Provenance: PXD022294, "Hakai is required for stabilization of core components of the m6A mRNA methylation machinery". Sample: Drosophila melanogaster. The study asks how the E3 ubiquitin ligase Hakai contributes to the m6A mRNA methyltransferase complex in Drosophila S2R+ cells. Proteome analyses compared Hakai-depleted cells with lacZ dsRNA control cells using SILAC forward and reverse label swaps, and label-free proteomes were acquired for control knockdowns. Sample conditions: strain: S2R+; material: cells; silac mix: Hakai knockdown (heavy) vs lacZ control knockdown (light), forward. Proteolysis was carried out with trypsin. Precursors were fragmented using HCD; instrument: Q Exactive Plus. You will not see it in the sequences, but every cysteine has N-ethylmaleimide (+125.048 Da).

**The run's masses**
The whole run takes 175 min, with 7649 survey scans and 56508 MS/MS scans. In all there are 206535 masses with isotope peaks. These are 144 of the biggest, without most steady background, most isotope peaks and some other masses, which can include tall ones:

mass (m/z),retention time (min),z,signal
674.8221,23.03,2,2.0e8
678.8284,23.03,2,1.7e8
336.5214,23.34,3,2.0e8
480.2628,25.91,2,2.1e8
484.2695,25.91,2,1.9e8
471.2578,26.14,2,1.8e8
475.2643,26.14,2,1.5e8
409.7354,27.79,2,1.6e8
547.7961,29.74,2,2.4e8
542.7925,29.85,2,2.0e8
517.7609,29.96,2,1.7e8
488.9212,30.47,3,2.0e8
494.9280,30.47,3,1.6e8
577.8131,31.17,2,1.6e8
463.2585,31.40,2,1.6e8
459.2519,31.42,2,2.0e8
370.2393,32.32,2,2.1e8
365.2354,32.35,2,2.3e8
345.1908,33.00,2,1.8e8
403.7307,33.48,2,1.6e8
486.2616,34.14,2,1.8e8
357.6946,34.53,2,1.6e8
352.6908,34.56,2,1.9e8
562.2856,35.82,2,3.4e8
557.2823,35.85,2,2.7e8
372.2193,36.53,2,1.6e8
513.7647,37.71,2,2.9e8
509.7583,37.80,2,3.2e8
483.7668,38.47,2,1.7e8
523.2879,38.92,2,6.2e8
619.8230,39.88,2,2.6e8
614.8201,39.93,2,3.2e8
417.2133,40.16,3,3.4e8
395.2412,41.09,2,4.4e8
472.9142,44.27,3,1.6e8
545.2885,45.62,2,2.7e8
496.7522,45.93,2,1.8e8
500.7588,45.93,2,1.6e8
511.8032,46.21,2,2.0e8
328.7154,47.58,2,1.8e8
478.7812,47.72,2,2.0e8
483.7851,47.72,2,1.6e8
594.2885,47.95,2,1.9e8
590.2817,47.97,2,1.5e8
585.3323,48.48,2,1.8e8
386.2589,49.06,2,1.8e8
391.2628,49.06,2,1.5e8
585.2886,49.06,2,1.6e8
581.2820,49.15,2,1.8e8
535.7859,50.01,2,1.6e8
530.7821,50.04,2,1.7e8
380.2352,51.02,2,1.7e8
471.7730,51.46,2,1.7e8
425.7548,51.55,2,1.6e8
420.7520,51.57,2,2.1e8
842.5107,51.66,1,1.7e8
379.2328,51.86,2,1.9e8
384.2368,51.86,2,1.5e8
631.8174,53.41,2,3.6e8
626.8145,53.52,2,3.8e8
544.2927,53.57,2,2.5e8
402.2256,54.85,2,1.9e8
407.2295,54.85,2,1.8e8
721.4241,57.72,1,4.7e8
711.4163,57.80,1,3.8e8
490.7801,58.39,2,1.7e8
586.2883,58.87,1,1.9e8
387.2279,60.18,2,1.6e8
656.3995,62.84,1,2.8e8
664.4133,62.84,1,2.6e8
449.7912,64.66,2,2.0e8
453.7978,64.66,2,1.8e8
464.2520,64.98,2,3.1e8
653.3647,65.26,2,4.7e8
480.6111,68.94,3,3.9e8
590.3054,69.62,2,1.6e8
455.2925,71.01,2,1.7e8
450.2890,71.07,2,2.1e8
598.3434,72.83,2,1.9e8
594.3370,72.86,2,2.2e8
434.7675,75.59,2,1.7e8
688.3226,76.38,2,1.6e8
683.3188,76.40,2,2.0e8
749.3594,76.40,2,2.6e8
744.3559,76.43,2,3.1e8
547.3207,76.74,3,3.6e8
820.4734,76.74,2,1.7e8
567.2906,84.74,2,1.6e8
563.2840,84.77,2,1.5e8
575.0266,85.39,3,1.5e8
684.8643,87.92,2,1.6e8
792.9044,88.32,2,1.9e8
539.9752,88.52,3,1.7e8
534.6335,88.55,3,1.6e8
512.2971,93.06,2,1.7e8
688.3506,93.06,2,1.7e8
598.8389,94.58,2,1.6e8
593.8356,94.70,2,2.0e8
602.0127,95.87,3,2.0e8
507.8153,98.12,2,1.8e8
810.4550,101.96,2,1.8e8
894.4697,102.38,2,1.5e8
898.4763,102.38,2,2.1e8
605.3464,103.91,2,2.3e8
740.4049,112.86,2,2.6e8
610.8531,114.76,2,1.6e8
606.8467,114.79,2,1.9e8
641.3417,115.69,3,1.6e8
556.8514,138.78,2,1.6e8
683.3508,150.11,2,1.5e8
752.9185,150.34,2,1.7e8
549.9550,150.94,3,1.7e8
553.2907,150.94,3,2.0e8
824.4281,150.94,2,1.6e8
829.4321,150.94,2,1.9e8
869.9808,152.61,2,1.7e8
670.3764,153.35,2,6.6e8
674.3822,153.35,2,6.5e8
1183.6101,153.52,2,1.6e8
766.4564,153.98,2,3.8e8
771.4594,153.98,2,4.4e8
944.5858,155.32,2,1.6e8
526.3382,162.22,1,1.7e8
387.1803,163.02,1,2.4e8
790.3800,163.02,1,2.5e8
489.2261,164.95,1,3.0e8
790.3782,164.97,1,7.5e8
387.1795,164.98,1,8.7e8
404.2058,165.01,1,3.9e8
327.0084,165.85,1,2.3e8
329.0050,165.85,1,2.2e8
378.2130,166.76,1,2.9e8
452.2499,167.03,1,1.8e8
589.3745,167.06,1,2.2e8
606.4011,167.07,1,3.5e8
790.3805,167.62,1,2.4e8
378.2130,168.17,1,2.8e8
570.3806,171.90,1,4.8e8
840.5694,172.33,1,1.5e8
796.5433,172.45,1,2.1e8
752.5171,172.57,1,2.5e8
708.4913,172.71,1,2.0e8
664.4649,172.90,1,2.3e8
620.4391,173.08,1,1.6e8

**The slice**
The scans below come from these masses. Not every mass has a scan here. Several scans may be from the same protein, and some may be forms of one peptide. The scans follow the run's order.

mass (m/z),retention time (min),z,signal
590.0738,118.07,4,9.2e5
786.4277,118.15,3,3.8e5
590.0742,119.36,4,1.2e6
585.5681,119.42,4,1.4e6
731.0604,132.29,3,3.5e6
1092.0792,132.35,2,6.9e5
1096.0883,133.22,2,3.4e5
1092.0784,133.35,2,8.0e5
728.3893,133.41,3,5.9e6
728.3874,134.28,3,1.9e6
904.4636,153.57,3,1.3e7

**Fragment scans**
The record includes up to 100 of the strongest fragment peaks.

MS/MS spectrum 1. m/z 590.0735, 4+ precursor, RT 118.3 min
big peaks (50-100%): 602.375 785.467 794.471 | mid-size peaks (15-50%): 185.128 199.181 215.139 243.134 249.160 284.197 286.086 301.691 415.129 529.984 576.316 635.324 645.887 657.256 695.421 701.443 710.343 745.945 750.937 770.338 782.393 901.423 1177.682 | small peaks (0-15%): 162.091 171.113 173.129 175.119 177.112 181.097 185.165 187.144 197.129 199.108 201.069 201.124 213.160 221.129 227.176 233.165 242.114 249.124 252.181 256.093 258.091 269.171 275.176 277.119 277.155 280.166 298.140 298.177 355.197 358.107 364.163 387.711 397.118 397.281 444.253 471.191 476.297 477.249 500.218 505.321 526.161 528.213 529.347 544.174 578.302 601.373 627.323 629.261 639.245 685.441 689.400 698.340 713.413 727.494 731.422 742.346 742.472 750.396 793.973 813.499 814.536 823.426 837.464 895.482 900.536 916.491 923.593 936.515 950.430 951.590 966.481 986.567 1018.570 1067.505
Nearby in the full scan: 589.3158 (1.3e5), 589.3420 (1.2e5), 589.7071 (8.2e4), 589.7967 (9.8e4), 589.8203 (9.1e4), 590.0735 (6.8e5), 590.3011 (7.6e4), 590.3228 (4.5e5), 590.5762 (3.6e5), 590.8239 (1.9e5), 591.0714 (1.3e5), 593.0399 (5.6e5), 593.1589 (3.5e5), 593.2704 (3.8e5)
Best match: LEGCELPTVLPEHLVPPSK(+8)R(+10), high, 99%
Source protein: AT21416p (Past1, Q8T8W3)
Fragment annotation:
185.128	y1
505.321	y4
602.375	y5
301.691	y5++
701.443	y6
951.590	y8
476.297	y8++
1177.682	y10
645.887	y11++
695.421	y12++
745.945	y13++
794.471	y14++
529.984	y14+++
243.134	b2
528.213	b4
657.256	b5
770.338	b6
1067.505	b9
785.467	y14-H2O++
639.245	b5-H2O
950.430	b8-H2O
215.139	a2
500.218	a4
629.261	a5
742.346	a6
171.113	PT-CO internal
173.129	TV-CO internal
181.097	PT-H2O internal
185.165	VL-CO internal
197.129	VP internal
199.108	PT internal
201.124	TV internal
213.160	VL internal
258.091	GC-CO internal
280.166	PTV-H2O internal
286.086	GC internal
298.177	PTV internal
358.107	CE internal
364.163	PEH internal
397.118	EGC-H2O internal
415.129	EGC internal
471.191	CEL internal
477.249	LPEH internal
544.174	EGCE internal
576.316	PEHLV internal

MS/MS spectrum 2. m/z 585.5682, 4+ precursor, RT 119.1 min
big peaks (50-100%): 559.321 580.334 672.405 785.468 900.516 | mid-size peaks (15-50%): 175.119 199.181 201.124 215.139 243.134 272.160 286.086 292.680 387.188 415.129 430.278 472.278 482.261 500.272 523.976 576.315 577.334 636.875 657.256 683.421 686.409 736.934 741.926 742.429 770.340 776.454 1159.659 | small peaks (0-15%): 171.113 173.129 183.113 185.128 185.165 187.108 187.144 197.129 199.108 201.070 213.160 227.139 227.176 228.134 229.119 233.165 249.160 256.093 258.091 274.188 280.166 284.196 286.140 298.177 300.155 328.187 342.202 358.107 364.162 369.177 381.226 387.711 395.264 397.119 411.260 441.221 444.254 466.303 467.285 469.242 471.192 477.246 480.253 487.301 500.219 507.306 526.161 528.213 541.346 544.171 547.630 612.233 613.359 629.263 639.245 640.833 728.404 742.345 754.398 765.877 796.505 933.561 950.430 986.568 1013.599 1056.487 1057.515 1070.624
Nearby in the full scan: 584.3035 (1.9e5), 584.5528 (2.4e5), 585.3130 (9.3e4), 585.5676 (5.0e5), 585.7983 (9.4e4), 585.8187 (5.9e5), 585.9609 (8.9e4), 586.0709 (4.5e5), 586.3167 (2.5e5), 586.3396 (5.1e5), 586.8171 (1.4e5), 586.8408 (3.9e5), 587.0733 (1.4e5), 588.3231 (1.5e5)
Compared with scan 1, this peptide measures about 18.02 Da lighter. The peaks in common include that scan's b2, b4, b5 and b6. Moved by the same mass, divided by the ion's charge: scan 1's y4 to 487.301, y5++ to 292.680, y6 to 683.421, y8 to 933.561, y8++ to 467.285.
Best match: LEGCELPTVLPEHLVPPSKR, high, 99%
Source protein: AT21416p (Past1, Q8T8W3)
Fragment annotation:
175.119	y1
487.301	y4
292.680	y5++
683.421	y6
796.505	y7
933.561	y8
467.285	y8++
1159.659	y10
580.334	y10++
636.875	y11++
686.409	y12++
736.934	y13++
523.976	y14+++
243.134	b2
300.155	b3
528.213	b4
657.256	b5
770.340	b6
776.454	y14-H2O++
639.245	b5-H2O
950.430	b8-H2O
215.139	a2
272.160	a3
500.219	a4
629.263	a5
742.345	a6
280.166	PTV-H2O internal
298.177	PTV internal
364.162	PEH internal
397.119	EGC-H2O internal
411.260	LPTV internal
415.129	EGC internal
471.192	CEL internal
477.246	LPEH internal
544.171	EGCE internal
576.315	PEHLV internal

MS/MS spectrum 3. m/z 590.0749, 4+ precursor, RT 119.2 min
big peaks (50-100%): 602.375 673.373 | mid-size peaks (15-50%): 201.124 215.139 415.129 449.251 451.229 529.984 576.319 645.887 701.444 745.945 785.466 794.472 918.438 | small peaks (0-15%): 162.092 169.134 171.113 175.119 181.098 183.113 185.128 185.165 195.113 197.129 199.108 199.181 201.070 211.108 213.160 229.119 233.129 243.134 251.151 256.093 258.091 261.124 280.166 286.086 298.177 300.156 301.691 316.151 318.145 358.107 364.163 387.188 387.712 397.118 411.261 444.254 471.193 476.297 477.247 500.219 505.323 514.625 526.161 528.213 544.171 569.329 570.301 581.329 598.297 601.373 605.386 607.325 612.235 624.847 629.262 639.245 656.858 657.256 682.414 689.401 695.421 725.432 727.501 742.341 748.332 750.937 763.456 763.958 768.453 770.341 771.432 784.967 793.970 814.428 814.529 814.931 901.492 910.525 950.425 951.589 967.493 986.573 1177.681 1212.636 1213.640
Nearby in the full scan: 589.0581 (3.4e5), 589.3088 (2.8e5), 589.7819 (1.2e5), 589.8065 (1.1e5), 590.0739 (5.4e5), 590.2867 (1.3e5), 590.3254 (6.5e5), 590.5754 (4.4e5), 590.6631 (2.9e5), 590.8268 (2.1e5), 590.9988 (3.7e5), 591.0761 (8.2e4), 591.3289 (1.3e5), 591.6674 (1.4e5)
The same precursor as scan 1. Shared peaks include that scan's y8, y8++, y10, y11++, y12++, y13++, y14++ and y14+++.
Best match: LEGCELPTVLPEHLVPPSK(+8)R(+10), high, 99%
Source protein: AT21416p (Past1, Q8T8W3)
Fragment annotation:
185.128	y1
505.323	y4
602.375	y5
301.691	y5++
701.444	y6
814.529	y7
951.589	y8
476.297	y8++
1177.681	y10
645.887	y11++
695.421	y12++
745.945	y13++
794.472	y14++
529.984	y14+++
243.134	b2
300.156	b3
528.213	b4
657.256	b5
770.341	b6
785.466	y14-H2O++
639.245	b5-H2O
950.425	b8-H2O
215.139	a2
500.219	a4
629.262	a5
742.341	a6
280.166	PTV-H2O internal
298.177	PTV internal
364.163	PEH internal
397.118	EGC-H2O internal
411.261	LPTV internal
415.129	EGC internal
471.193	CEL internal
477.247	LPEH internal
544.171	EGCE internal
576.319	PEHLV internal

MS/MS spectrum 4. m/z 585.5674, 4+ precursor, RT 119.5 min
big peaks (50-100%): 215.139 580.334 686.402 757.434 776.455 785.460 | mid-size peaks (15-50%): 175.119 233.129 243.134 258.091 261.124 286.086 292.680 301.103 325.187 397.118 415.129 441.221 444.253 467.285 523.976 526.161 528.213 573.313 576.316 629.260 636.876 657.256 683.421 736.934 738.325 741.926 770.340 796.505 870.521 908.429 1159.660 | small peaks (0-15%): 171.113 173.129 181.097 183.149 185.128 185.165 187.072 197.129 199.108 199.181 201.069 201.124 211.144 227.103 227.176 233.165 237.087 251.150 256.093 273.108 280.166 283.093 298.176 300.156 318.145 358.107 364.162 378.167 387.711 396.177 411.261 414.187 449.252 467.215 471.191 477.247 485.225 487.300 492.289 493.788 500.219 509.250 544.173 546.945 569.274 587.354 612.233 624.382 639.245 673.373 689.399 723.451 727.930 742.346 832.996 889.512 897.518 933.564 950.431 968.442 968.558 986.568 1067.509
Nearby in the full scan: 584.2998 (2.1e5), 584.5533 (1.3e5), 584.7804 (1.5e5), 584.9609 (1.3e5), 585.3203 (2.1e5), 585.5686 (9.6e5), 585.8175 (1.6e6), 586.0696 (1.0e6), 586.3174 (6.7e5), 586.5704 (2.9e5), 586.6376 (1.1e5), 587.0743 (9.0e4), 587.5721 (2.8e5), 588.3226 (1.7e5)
Same precursor as scan 2 and at about the same time. The peaks in common include that scan's y7, y8, y8++, y10, y10++, y11++, y13++ and y14+++.
Best match: LEGCELPTVLPEHLVPPSKR, high, 99%
Source protein: AT21416p (Past1, Q8T8W3)
Fragment annotation:
175.119	y1
487.300	y4
292.680	y5++
683.421	y6
796.505	y7
933.564	y8
467.285	y8++
1159.660	y10
580.334	y10++
636.876	y11++
736.934	y13++
785.460	y14++
523.976	y14+++
243.134	b2
300.156	b3
528.213	b4
657.256	b5
770.340	b6
968.442	b8
1067.509	b9
727.930	y13-H2O++
776.455	y14-H2O++
832.996	y15-H2O++
897.518	y16-H2O++
639.245	b5-H2O
950.431	b8-H2O
215.139	a2
500.219	a4
629.260	a5
742.346	a6
171.113	PT-CO internal
173.129	TV-CO internal
181.097	PT-H2O internal
183.149	LP-CO internal
187.072	EG internal
197.129	VP internal
199.108	PT internal
201.124	TV internal
211.144	LP internal
227.103	PE internal
251.150	HL internal
258.091	GC-CO internal
280.166	PTV-H2O internal
286.086	GC internal
298.176	PTV internal
358.107	CE internal
364.162	PEH internal
397.118	EGC-H2O internal
411.261	LPTV internal
415.129	EGC internal
471.191	CEL internal
477.247	LPEH internal
544.173	EGCE internal
576.316	PEHLV internal

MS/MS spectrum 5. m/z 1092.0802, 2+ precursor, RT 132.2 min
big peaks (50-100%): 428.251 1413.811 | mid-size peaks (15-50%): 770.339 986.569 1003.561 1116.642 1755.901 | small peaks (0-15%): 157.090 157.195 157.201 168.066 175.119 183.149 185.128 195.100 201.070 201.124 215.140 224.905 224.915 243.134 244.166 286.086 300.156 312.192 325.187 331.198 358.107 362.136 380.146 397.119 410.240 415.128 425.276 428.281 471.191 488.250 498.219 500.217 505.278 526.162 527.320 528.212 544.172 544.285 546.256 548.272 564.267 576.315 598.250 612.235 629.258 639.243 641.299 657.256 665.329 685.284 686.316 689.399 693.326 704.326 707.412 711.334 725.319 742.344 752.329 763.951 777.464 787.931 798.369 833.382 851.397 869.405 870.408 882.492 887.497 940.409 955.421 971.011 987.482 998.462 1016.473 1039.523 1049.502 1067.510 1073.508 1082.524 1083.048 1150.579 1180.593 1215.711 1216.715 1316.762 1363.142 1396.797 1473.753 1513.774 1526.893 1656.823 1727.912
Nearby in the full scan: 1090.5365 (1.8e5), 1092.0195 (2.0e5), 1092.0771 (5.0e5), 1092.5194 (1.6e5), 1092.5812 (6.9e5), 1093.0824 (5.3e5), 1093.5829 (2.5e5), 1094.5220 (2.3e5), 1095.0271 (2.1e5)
Relative to scan 4, this peptide measures about 156.09 Da lighter. Recurring here: that scan's b2, b3, b4, b5, b6 and b9. Moved by the same mass, divided by the ion's charge: that scan's y4 to 331.198 (y3 here), y6 to 527.320 (y5 here), y8 to 777.464 (y7 here), y10 to 1003.561 (y9 here), y14++ to 707.412 (y13++ here).
Best match: LEGCELPTVLPEHLVPPSK, high, 99%
Source protein: AT21416p (Past1, Q8T8W3)
Fragment annotation:
331.198	y3
428.251	y4
527.320	y5
777.464	y7
1003.561	y9
1116.642	y10
1215.711	y11
1316.762	y12
1413.811	y13
707.412	y13++
1526.893	y14
763.951	y14++
971.011	y17++
243.134	b2
300.156	b3
528.212	b4
657.256	b5
770.339	b6
1067.510	b9
1180.593	b10
1656.823	b14
1755.901	b15
410.240	y4-H2O
1396.797	y13-NH3
639.243	b5-H2O
752.329	b6-H2O
1049.502	b9-H2O
215.140	a2
500.217	a4
629.258	a5
742.344	a6
1727.912	a15
201.124	TV internal
286.086	GC internal
312.192	LPT internal
358.107	CE internal
397.119	EGC-H2O internal
415.128	EGC internal
471.191	CEL internal
544.172	EGCE internal
576.315	PEHLV internal
1216.715	y11 M+1

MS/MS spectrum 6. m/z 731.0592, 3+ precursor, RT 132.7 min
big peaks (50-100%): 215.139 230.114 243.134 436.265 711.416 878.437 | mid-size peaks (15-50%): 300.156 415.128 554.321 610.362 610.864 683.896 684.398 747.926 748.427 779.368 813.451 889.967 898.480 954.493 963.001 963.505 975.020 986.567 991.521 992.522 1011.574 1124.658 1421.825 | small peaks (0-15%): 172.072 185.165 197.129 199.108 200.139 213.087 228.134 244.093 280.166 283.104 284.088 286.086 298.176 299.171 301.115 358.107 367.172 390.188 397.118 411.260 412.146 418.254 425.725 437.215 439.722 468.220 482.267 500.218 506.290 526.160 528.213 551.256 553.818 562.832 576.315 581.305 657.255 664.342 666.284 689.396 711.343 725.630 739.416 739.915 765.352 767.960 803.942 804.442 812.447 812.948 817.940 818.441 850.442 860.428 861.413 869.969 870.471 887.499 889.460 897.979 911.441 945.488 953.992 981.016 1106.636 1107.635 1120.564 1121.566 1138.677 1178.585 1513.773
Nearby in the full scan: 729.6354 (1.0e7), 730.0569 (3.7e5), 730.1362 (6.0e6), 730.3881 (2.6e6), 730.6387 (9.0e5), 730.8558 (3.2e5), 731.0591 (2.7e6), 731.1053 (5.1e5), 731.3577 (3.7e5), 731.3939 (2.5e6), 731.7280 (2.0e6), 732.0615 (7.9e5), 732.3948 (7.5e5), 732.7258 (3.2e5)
Compared with scan 5, this peptide measures about 8.01 Da heavier. The peaks in common include scan 5's b2, b3, b4 and b5. Moved by the same mass, divided by the ion's charge: scan 5's y4 to 436.265, y9 to 1011.574, y10 to 1124.658, y13 to 1421.825, y13++ to 711.416.
Best match: LEGCELPTVLPEHLVPPSK(+8), fairly high, 90%
Source protein: AT21416p (Past1, Q8T8W3)
Fragment annotation:
436.265	y4
1011.574	y9
506.290	y9++
1124.658	y10
562.832	y10++
1421.825	y13
711.416	y13++
767.960	y14++
975.020	y17++
243.134	b2
300.156	b3
528.213	b4
657.255	b5
418.254	y4-H2O
1106.636	y10-H2O
1107.635	y10-NH3
554.321	y10-NH3++
215.139	a2
500.218	a4
280.166	PTV-H2O internal
298.176	PTV internal
397.118	EGC-H2O internal
411.260	LPTV internal
415.128	EGC internal
576.315	PEHLV internal

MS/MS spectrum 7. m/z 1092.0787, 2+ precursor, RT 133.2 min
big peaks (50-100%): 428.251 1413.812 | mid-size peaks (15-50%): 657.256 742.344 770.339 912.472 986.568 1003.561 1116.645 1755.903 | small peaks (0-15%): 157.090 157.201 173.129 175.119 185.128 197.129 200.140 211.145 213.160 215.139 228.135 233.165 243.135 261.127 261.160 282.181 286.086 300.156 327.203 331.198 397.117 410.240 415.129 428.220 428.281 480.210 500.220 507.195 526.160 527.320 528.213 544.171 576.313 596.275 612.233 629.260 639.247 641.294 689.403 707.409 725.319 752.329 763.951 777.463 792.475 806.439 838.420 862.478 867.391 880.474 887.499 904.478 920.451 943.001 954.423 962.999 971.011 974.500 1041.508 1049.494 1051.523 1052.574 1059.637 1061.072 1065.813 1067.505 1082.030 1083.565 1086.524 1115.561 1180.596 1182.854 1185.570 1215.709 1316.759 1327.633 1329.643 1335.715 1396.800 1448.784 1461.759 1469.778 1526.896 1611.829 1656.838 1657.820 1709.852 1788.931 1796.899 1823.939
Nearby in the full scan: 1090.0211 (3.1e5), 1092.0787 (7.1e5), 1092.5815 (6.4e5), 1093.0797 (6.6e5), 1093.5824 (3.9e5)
The same precursor as scan 5. The peaks in common include scan 5's y10, y11, y12, y13, y13++, y14, y14++ and y17++.
Best match: LEGCELPTVLPEHLVPPSK, high, 99%
Source protein: AT21416p (Past1, Q8T8W3)
Fragment annotation:
331.198	y3
428.251	y4
527.320	y5
777.463	y7
1003.561	y9
1116.645	y10
1215.709	y11
1316.759	y12
1413.812	y13
707.409	y13++
1526.896	y14
763.951	y14++
971.011	y17++
243.135	b2
300.156	b3
528.213	b4
657.256	b5
770.339	b6
867.391	b7
1067.505	b9
1180.596	b10
1656.838	b14
1755.903	b15
410.240	y4-H2O
639.247	b5-H2O
752.329	b6-H2O
1049.494	b9-H2O
215.139	a2
500.220	a4
629.260	a5
742.344	a6
1083.565	prec-NH3++
197.129	VP internal
211.145	LP internal
213.160	VL internal
286.086	GC internal
397.117	EGC-H2O internal
415.129	EGC internal
544.171	EGCE internal
576.313	PEHLV internal

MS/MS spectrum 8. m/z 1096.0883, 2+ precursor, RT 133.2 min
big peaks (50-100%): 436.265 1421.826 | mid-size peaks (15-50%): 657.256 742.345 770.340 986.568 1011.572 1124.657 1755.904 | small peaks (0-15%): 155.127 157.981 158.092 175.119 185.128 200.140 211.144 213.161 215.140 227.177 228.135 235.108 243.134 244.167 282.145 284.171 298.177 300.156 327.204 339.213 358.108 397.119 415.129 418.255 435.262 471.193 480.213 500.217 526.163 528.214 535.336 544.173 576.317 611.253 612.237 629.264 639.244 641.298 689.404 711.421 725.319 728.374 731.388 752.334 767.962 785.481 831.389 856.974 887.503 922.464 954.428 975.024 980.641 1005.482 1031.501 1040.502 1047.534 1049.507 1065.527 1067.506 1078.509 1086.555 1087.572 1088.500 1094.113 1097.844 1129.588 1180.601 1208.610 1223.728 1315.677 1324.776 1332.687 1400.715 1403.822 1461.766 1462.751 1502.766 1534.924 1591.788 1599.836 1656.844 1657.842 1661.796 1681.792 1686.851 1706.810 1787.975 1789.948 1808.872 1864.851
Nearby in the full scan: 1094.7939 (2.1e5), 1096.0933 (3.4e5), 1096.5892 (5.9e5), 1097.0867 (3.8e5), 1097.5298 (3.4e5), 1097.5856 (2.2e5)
Same neutral mass as scan 6, at another charge. The peaks in common include that scan's b5, y4, y9, y10, y13, y13++, y14++ and y17++.
Best match: LEGCELPTVLPEHLVPPSK(+8), high, 99%
Source protein: AT21416p (Past1, Q8T8W3)
Fragment annotation:
155.127	y1
339.213	y3
436.265	y4
535.336	y5
785.481	y7
1011.572	y9
1124.657	y10
1223.728	y11
1324.776	y12
1421.826	y13
711.421	y13++
1534.924	y14
767.962	y14++
975.024	y17++
243.134	b2
300.156	b3
528.214	b4
657.256	b5
770.340	b6
1067.506	b9
1180.601	b10
1656.844	b14
1755.904	b15
418.255	y4-H2O
1403.822	y13-H2O
282.145	b3-H2O
639.244	b5-H2O
752.334	b6-H2O
1049.507	b9-H2O
215.140	a2
500.217	a4
629.264	a5
742.345	a6
1087.572	prec-NH3++
211.144	LP internal
213.161	VL internal
298.177	PTV internal
358.108	CE internal
397.119	EGC-H2O internal
415.129	EGC internal
471.193	CEL internal
544.173	EGCE internal
576.317	PEHLV internal
1657.842	b14 M+1

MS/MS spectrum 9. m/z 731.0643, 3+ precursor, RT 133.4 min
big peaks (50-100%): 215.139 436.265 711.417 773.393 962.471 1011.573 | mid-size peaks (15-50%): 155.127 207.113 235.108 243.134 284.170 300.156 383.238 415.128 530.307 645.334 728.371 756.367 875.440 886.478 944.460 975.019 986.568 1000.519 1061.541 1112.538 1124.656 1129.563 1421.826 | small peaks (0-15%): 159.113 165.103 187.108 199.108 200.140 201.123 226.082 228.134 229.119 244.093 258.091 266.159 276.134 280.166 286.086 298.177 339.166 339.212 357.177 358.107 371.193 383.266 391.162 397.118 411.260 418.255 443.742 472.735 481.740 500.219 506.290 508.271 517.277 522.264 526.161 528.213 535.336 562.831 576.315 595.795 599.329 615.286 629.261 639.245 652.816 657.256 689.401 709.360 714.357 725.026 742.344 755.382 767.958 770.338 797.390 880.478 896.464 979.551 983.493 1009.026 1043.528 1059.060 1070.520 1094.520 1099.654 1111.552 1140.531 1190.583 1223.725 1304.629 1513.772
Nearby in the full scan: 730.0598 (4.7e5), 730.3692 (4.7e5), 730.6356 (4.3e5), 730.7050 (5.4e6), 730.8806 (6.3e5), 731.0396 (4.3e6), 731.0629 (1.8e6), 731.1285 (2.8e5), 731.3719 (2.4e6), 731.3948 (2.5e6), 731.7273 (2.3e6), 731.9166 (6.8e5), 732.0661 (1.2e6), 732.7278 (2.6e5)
Same neutral mass as scan 8, at another charge and at about the same time. The peaks in common include that scan's y5, y9, y10, y11, y13, y13++, y14++ and y17++.
Best match: LEGCELPTVLPEHLVPPSK(+8), fairly high, 90%
Source protein: AT21416p (Past1, Q8T8W3)
Fragment annotation:
155.127	y1
339.212	y3
436.265	y4
535.336	y5
1011.573	y9
506.290	y9++
1124.656	y10
562.831	y10++
1223.725	y11
1421.826	y13
711.417	y13++
767.958	y14++
975.019	y17++
243.134	b2
300.156	b3
528.213	b4
657.256	b5
770.338	b6
418.255	y4-H2O
639.245	b5-H2O
215.139	a2
500.219	a4
629.261	a5
742.344	a6
280.166	PTV-H2O internal
298.177	PTV internal
397.118	EGC-H2O internal
411.260	LPTV internal
415.128	EGC internal
576.315	PEHLV internal

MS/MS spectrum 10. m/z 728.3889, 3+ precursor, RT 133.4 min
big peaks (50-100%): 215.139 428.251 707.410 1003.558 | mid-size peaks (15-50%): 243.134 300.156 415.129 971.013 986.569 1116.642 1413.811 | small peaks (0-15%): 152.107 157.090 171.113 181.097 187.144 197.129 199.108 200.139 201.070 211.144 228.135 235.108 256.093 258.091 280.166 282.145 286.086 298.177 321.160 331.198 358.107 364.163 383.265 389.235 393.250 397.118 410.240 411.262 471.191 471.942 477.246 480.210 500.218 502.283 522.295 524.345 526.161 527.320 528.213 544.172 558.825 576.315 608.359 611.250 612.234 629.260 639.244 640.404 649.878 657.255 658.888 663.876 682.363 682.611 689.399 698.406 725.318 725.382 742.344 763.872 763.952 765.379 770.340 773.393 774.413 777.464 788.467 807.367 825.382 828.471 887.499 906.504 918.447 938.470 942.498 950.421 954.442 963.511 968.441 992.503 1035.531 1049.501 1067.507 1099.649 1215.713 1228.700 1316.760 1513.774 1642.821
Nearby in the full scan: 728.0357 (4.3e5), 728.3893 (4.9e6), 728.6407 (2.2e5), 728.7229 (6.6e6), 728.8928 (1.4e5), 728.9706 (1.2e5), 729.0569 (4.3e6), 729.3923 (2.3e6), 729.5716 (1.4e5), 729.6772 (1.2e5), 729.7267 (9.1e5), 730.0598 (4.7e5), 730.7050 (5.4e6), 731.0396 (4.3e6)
Same neutral mass as scan 5, in a different charge state. The peaks in common include that scan's y9, y10, y11, y12, y13, y13++, y14++ and y17++.
Best match: LEGCELPTVLPEHLVPPSK, high, 99%
Source protein: AT21416p (Past1, Q8T8W3)
Fragment annotation:
331.198	y3
428.251	y4
527.320	y5
640.404	y6
777.464	y7
389.235	y7++
906.504	y8
1003.558	y9
502.283	y9++
1116.642	y10
558.825	y10++
1215.713	y11
608.359	y11++
1316.760	y12
658.888	y12++
1413.811	y13
707.410	y13++
763.952	y14++
828.471	y15++
942.498	y16++
971.013	y17++
1035.531	y18++
243.134	b2
300.156	b3
528.213	b4
657.255	b5
770.340	b6
968.441	b8
1067.507	b9
410.240	y4-H2O
649.878	y12-H2O++
698.406	y13-H2O++
282.145	b3-H2O
639.244	b5-H2O
1049.501	b9-H2O
215.139	a2
500.218	a4
629.260	a5
742.344	a6
171.113	PT-CO internal
181.097	PT-H2O internal
197.129	VP internal
199.108	PT internal
211.144	LP internal
258.091	GC-CO internal
280.166	PTV-H2O internal
286.086	GC internal
298.177	PTV internal
358.107	CE internal
364.163	PEH internal
397.118	EGC-H2O internal
411.262	LPTV internal
415.129	EGC internal
471.191	CEL internal
477.246	LPEH internal
544.172	EGCE internal
576.315	PEHLV internal

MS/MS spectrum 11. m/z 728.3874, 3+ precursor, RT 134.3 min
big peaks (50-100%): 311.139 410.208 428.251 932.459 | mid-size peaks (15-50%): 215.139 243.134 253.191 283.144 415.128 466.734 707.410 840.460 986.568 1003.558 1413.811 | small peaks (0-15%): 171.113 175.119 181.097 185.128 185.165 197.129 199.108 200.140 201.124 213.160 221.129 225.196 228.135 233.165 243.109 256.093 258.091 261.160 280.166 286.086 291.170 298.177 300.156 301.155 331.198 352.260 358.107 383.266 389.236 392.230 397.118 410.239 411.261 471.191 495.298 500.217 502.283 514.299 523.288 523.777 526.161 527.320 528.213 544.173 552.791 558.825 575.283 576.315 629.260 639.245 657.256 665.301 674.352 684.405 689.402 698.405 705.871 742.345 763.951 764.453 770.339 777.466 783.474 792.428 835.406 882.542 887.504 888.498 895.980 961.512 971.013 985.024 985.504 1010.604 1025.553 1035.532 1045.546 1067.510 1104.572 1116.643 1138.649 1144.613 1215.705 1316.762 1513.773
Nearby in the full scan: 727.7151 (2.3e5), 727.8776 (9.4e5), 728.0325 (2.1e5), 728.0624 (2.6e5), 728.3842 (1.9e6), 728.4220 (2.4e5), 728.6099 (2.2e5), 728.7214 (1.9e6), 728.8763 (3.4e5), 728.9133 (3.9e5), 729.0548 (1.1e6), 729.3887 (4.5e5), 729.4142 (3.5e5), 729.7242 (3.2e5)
Same neutral mass as scan 7, at another charge. The peaks in common include scan 7's y9, y10, y11, y12, y13, y13++, y14++ and y17++.
Best match: LEGCELPTVLPEHLVPPSK, high, 99%
Source protein: AT21416p (Past1, Q8T8W3)
Fragment annotation:
331.198	y3
428.251	y4
527.320	y5
777.466	y7
389.236	y7++
1003.558	y9
502.283	y9++
1116.643	y10
558.825	y10++
1215.705	y11
1316.762	y12
1413.811	y13
707.410	y13++
763.951	y14++
971.013	y17++
1035.532	y18++
243.134	b2
300.156	b3
528.213	b4
657.256	b5
770.339	b6
1067.510	b9
410.239	y4-H2O
888.498	y8-H2O
698.405	y13-H2O++
639.245	b5-H2O
215.139	a2
500.217	a4
629.260	a5
742.345	a6
280.166	PTV-H2O internal
298.177	PTV internal
397.118	EGC-H2O internal
411.261	LPTV internal
415.128	EGC internal
471.191	CEL internal
544.173	EGCE internal
576.315	PEHLV internal
764.453	y14++ M+1

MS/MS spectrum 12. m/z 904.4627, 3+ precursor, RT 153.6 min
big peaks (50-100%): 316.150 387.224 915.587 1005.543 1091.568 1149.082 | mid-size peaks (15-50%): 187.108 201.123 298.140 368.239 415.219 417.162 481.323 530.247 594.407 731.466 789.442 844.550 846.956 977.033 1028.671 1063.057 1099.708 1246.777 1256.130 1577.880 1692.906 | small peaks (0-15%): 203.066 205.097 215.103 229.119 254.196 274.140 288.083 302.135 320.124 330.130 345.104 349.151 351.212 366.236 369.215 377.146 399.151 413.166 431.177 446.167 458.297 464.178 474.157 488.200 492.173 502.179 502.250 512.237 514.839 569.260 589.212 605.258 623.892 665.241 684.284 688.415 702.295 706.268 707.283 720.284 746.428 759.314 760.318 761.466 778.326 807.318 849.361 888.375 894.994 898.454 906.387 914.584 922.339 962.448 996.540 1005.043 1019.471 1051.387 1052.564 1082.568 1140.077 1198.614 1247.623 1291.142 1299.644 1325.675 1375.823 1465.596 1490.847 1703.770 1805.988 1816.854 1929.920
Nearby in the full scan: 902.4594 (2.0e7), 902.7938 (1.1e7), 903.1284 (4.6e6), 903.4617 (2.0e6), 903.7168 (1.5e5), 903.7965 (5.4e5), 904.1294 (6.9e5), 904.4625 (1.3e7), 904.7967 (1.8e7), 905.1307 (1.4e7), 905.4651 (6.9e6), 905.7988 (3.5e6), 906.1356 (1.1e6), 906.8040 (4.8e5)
Best match: LSDVDGDGFLDSDEFALALHLINVK(+8), high, 99%
Source protein: AT21416p (Past1, Q8T8W3)
Fragment annotation:
254.196	y2
368.239	y3
481.323	y4
594.407	y5
731.466	y6
366.236	y6++
844.550	y7
915.587	y8
458.297	y8++
1028.671	y9
514.839	y9++
1099.708	y10
1246.777	y11
623.892	y11++
1375.823	y12
688.415	y12++
1490.847	y13
1577.880	y14
789.442	y14++
1692.906	y15
846.956	y15++
1805.988	y16
977.033	y17++
1005.543	y18++
1063.057	y19++
1091.568	y20++
1149.082	y21++
1198.614	y22++
1256.130	y23++
1299.644	y24++
201.123	b2
316.150	b3
415.219	b4
530.247	b5
702.295	b7
759.314	b8
906.387	b9
1019.471	b10
1465.596	b14
351.212	y3-NH3
894.994	y16-NH3++
996.540	y18-H2O++
1082.568	y20-H2O++
1140.077	y21-H2O++
1247.623	y23-NH3++
1291.142	y24-NH3++
298.140	b3-H2O
512.237	b5-H2O
569.260	b6-H2O
684.284	b7-H2O
888.375	b9-H2O
387.224	a4
502.250	a5
898.454	prec-H2O+++
187.108	DV-CO internal
203.066	SD internal
205.097	GF internal
215.103	DV internal
229.119	LD internal
288.083	DGD internal
302.135	SDV internal
320.124	DGF internal
330.130	DVD internal
345.104	DGDG internal
377.146	GDGF internal
417.162	SDVD internal
431.177	LDSD internal

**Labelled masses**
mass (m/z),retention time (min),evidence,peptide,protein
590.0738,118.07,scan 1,LEGCELPTVLPEHLVPPSK(+8)R(+10),Past1
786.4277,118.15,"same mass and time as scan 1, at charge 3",LEGCELPTVLPEHLVPPSK(+8)R(+10),Past1
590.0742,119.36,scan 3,LEGCELPTVLPEHLVPPSK(+8)R(+10),Past1
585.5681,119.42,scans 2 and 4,LEGCELPTVLPEHLVPPSKR,Past1
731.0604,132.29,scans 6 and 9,LEGCELPTVLPEHLVPPSK(+8),Past1
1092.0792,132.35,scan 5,LEGCELPTVLPEHLVPPSK,Past1
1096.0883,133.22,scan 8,LEGCELPTVLPEHLVPPSK(+8),Past1
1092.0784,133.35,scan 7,LEGCELPTVLPEHLVPPSK,Past1
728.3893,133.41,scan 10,LEGCELPTVLPEHLVPPSK,Past1
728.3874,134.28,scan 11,LEGCELPTVLPEHLVPPSK,Past1
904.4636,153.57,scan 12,LSDVDGDGFLDSDEFALALHLINVK(+8),Past1

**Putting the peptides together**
- Scans 1, 2, 3, 4, 5, 6, 7, 8, 9, 10, 11 and 12: 3 peptides of AT21416p (Past1, Q8T8W3). These scans cover residues 494-538 of its 540 residues.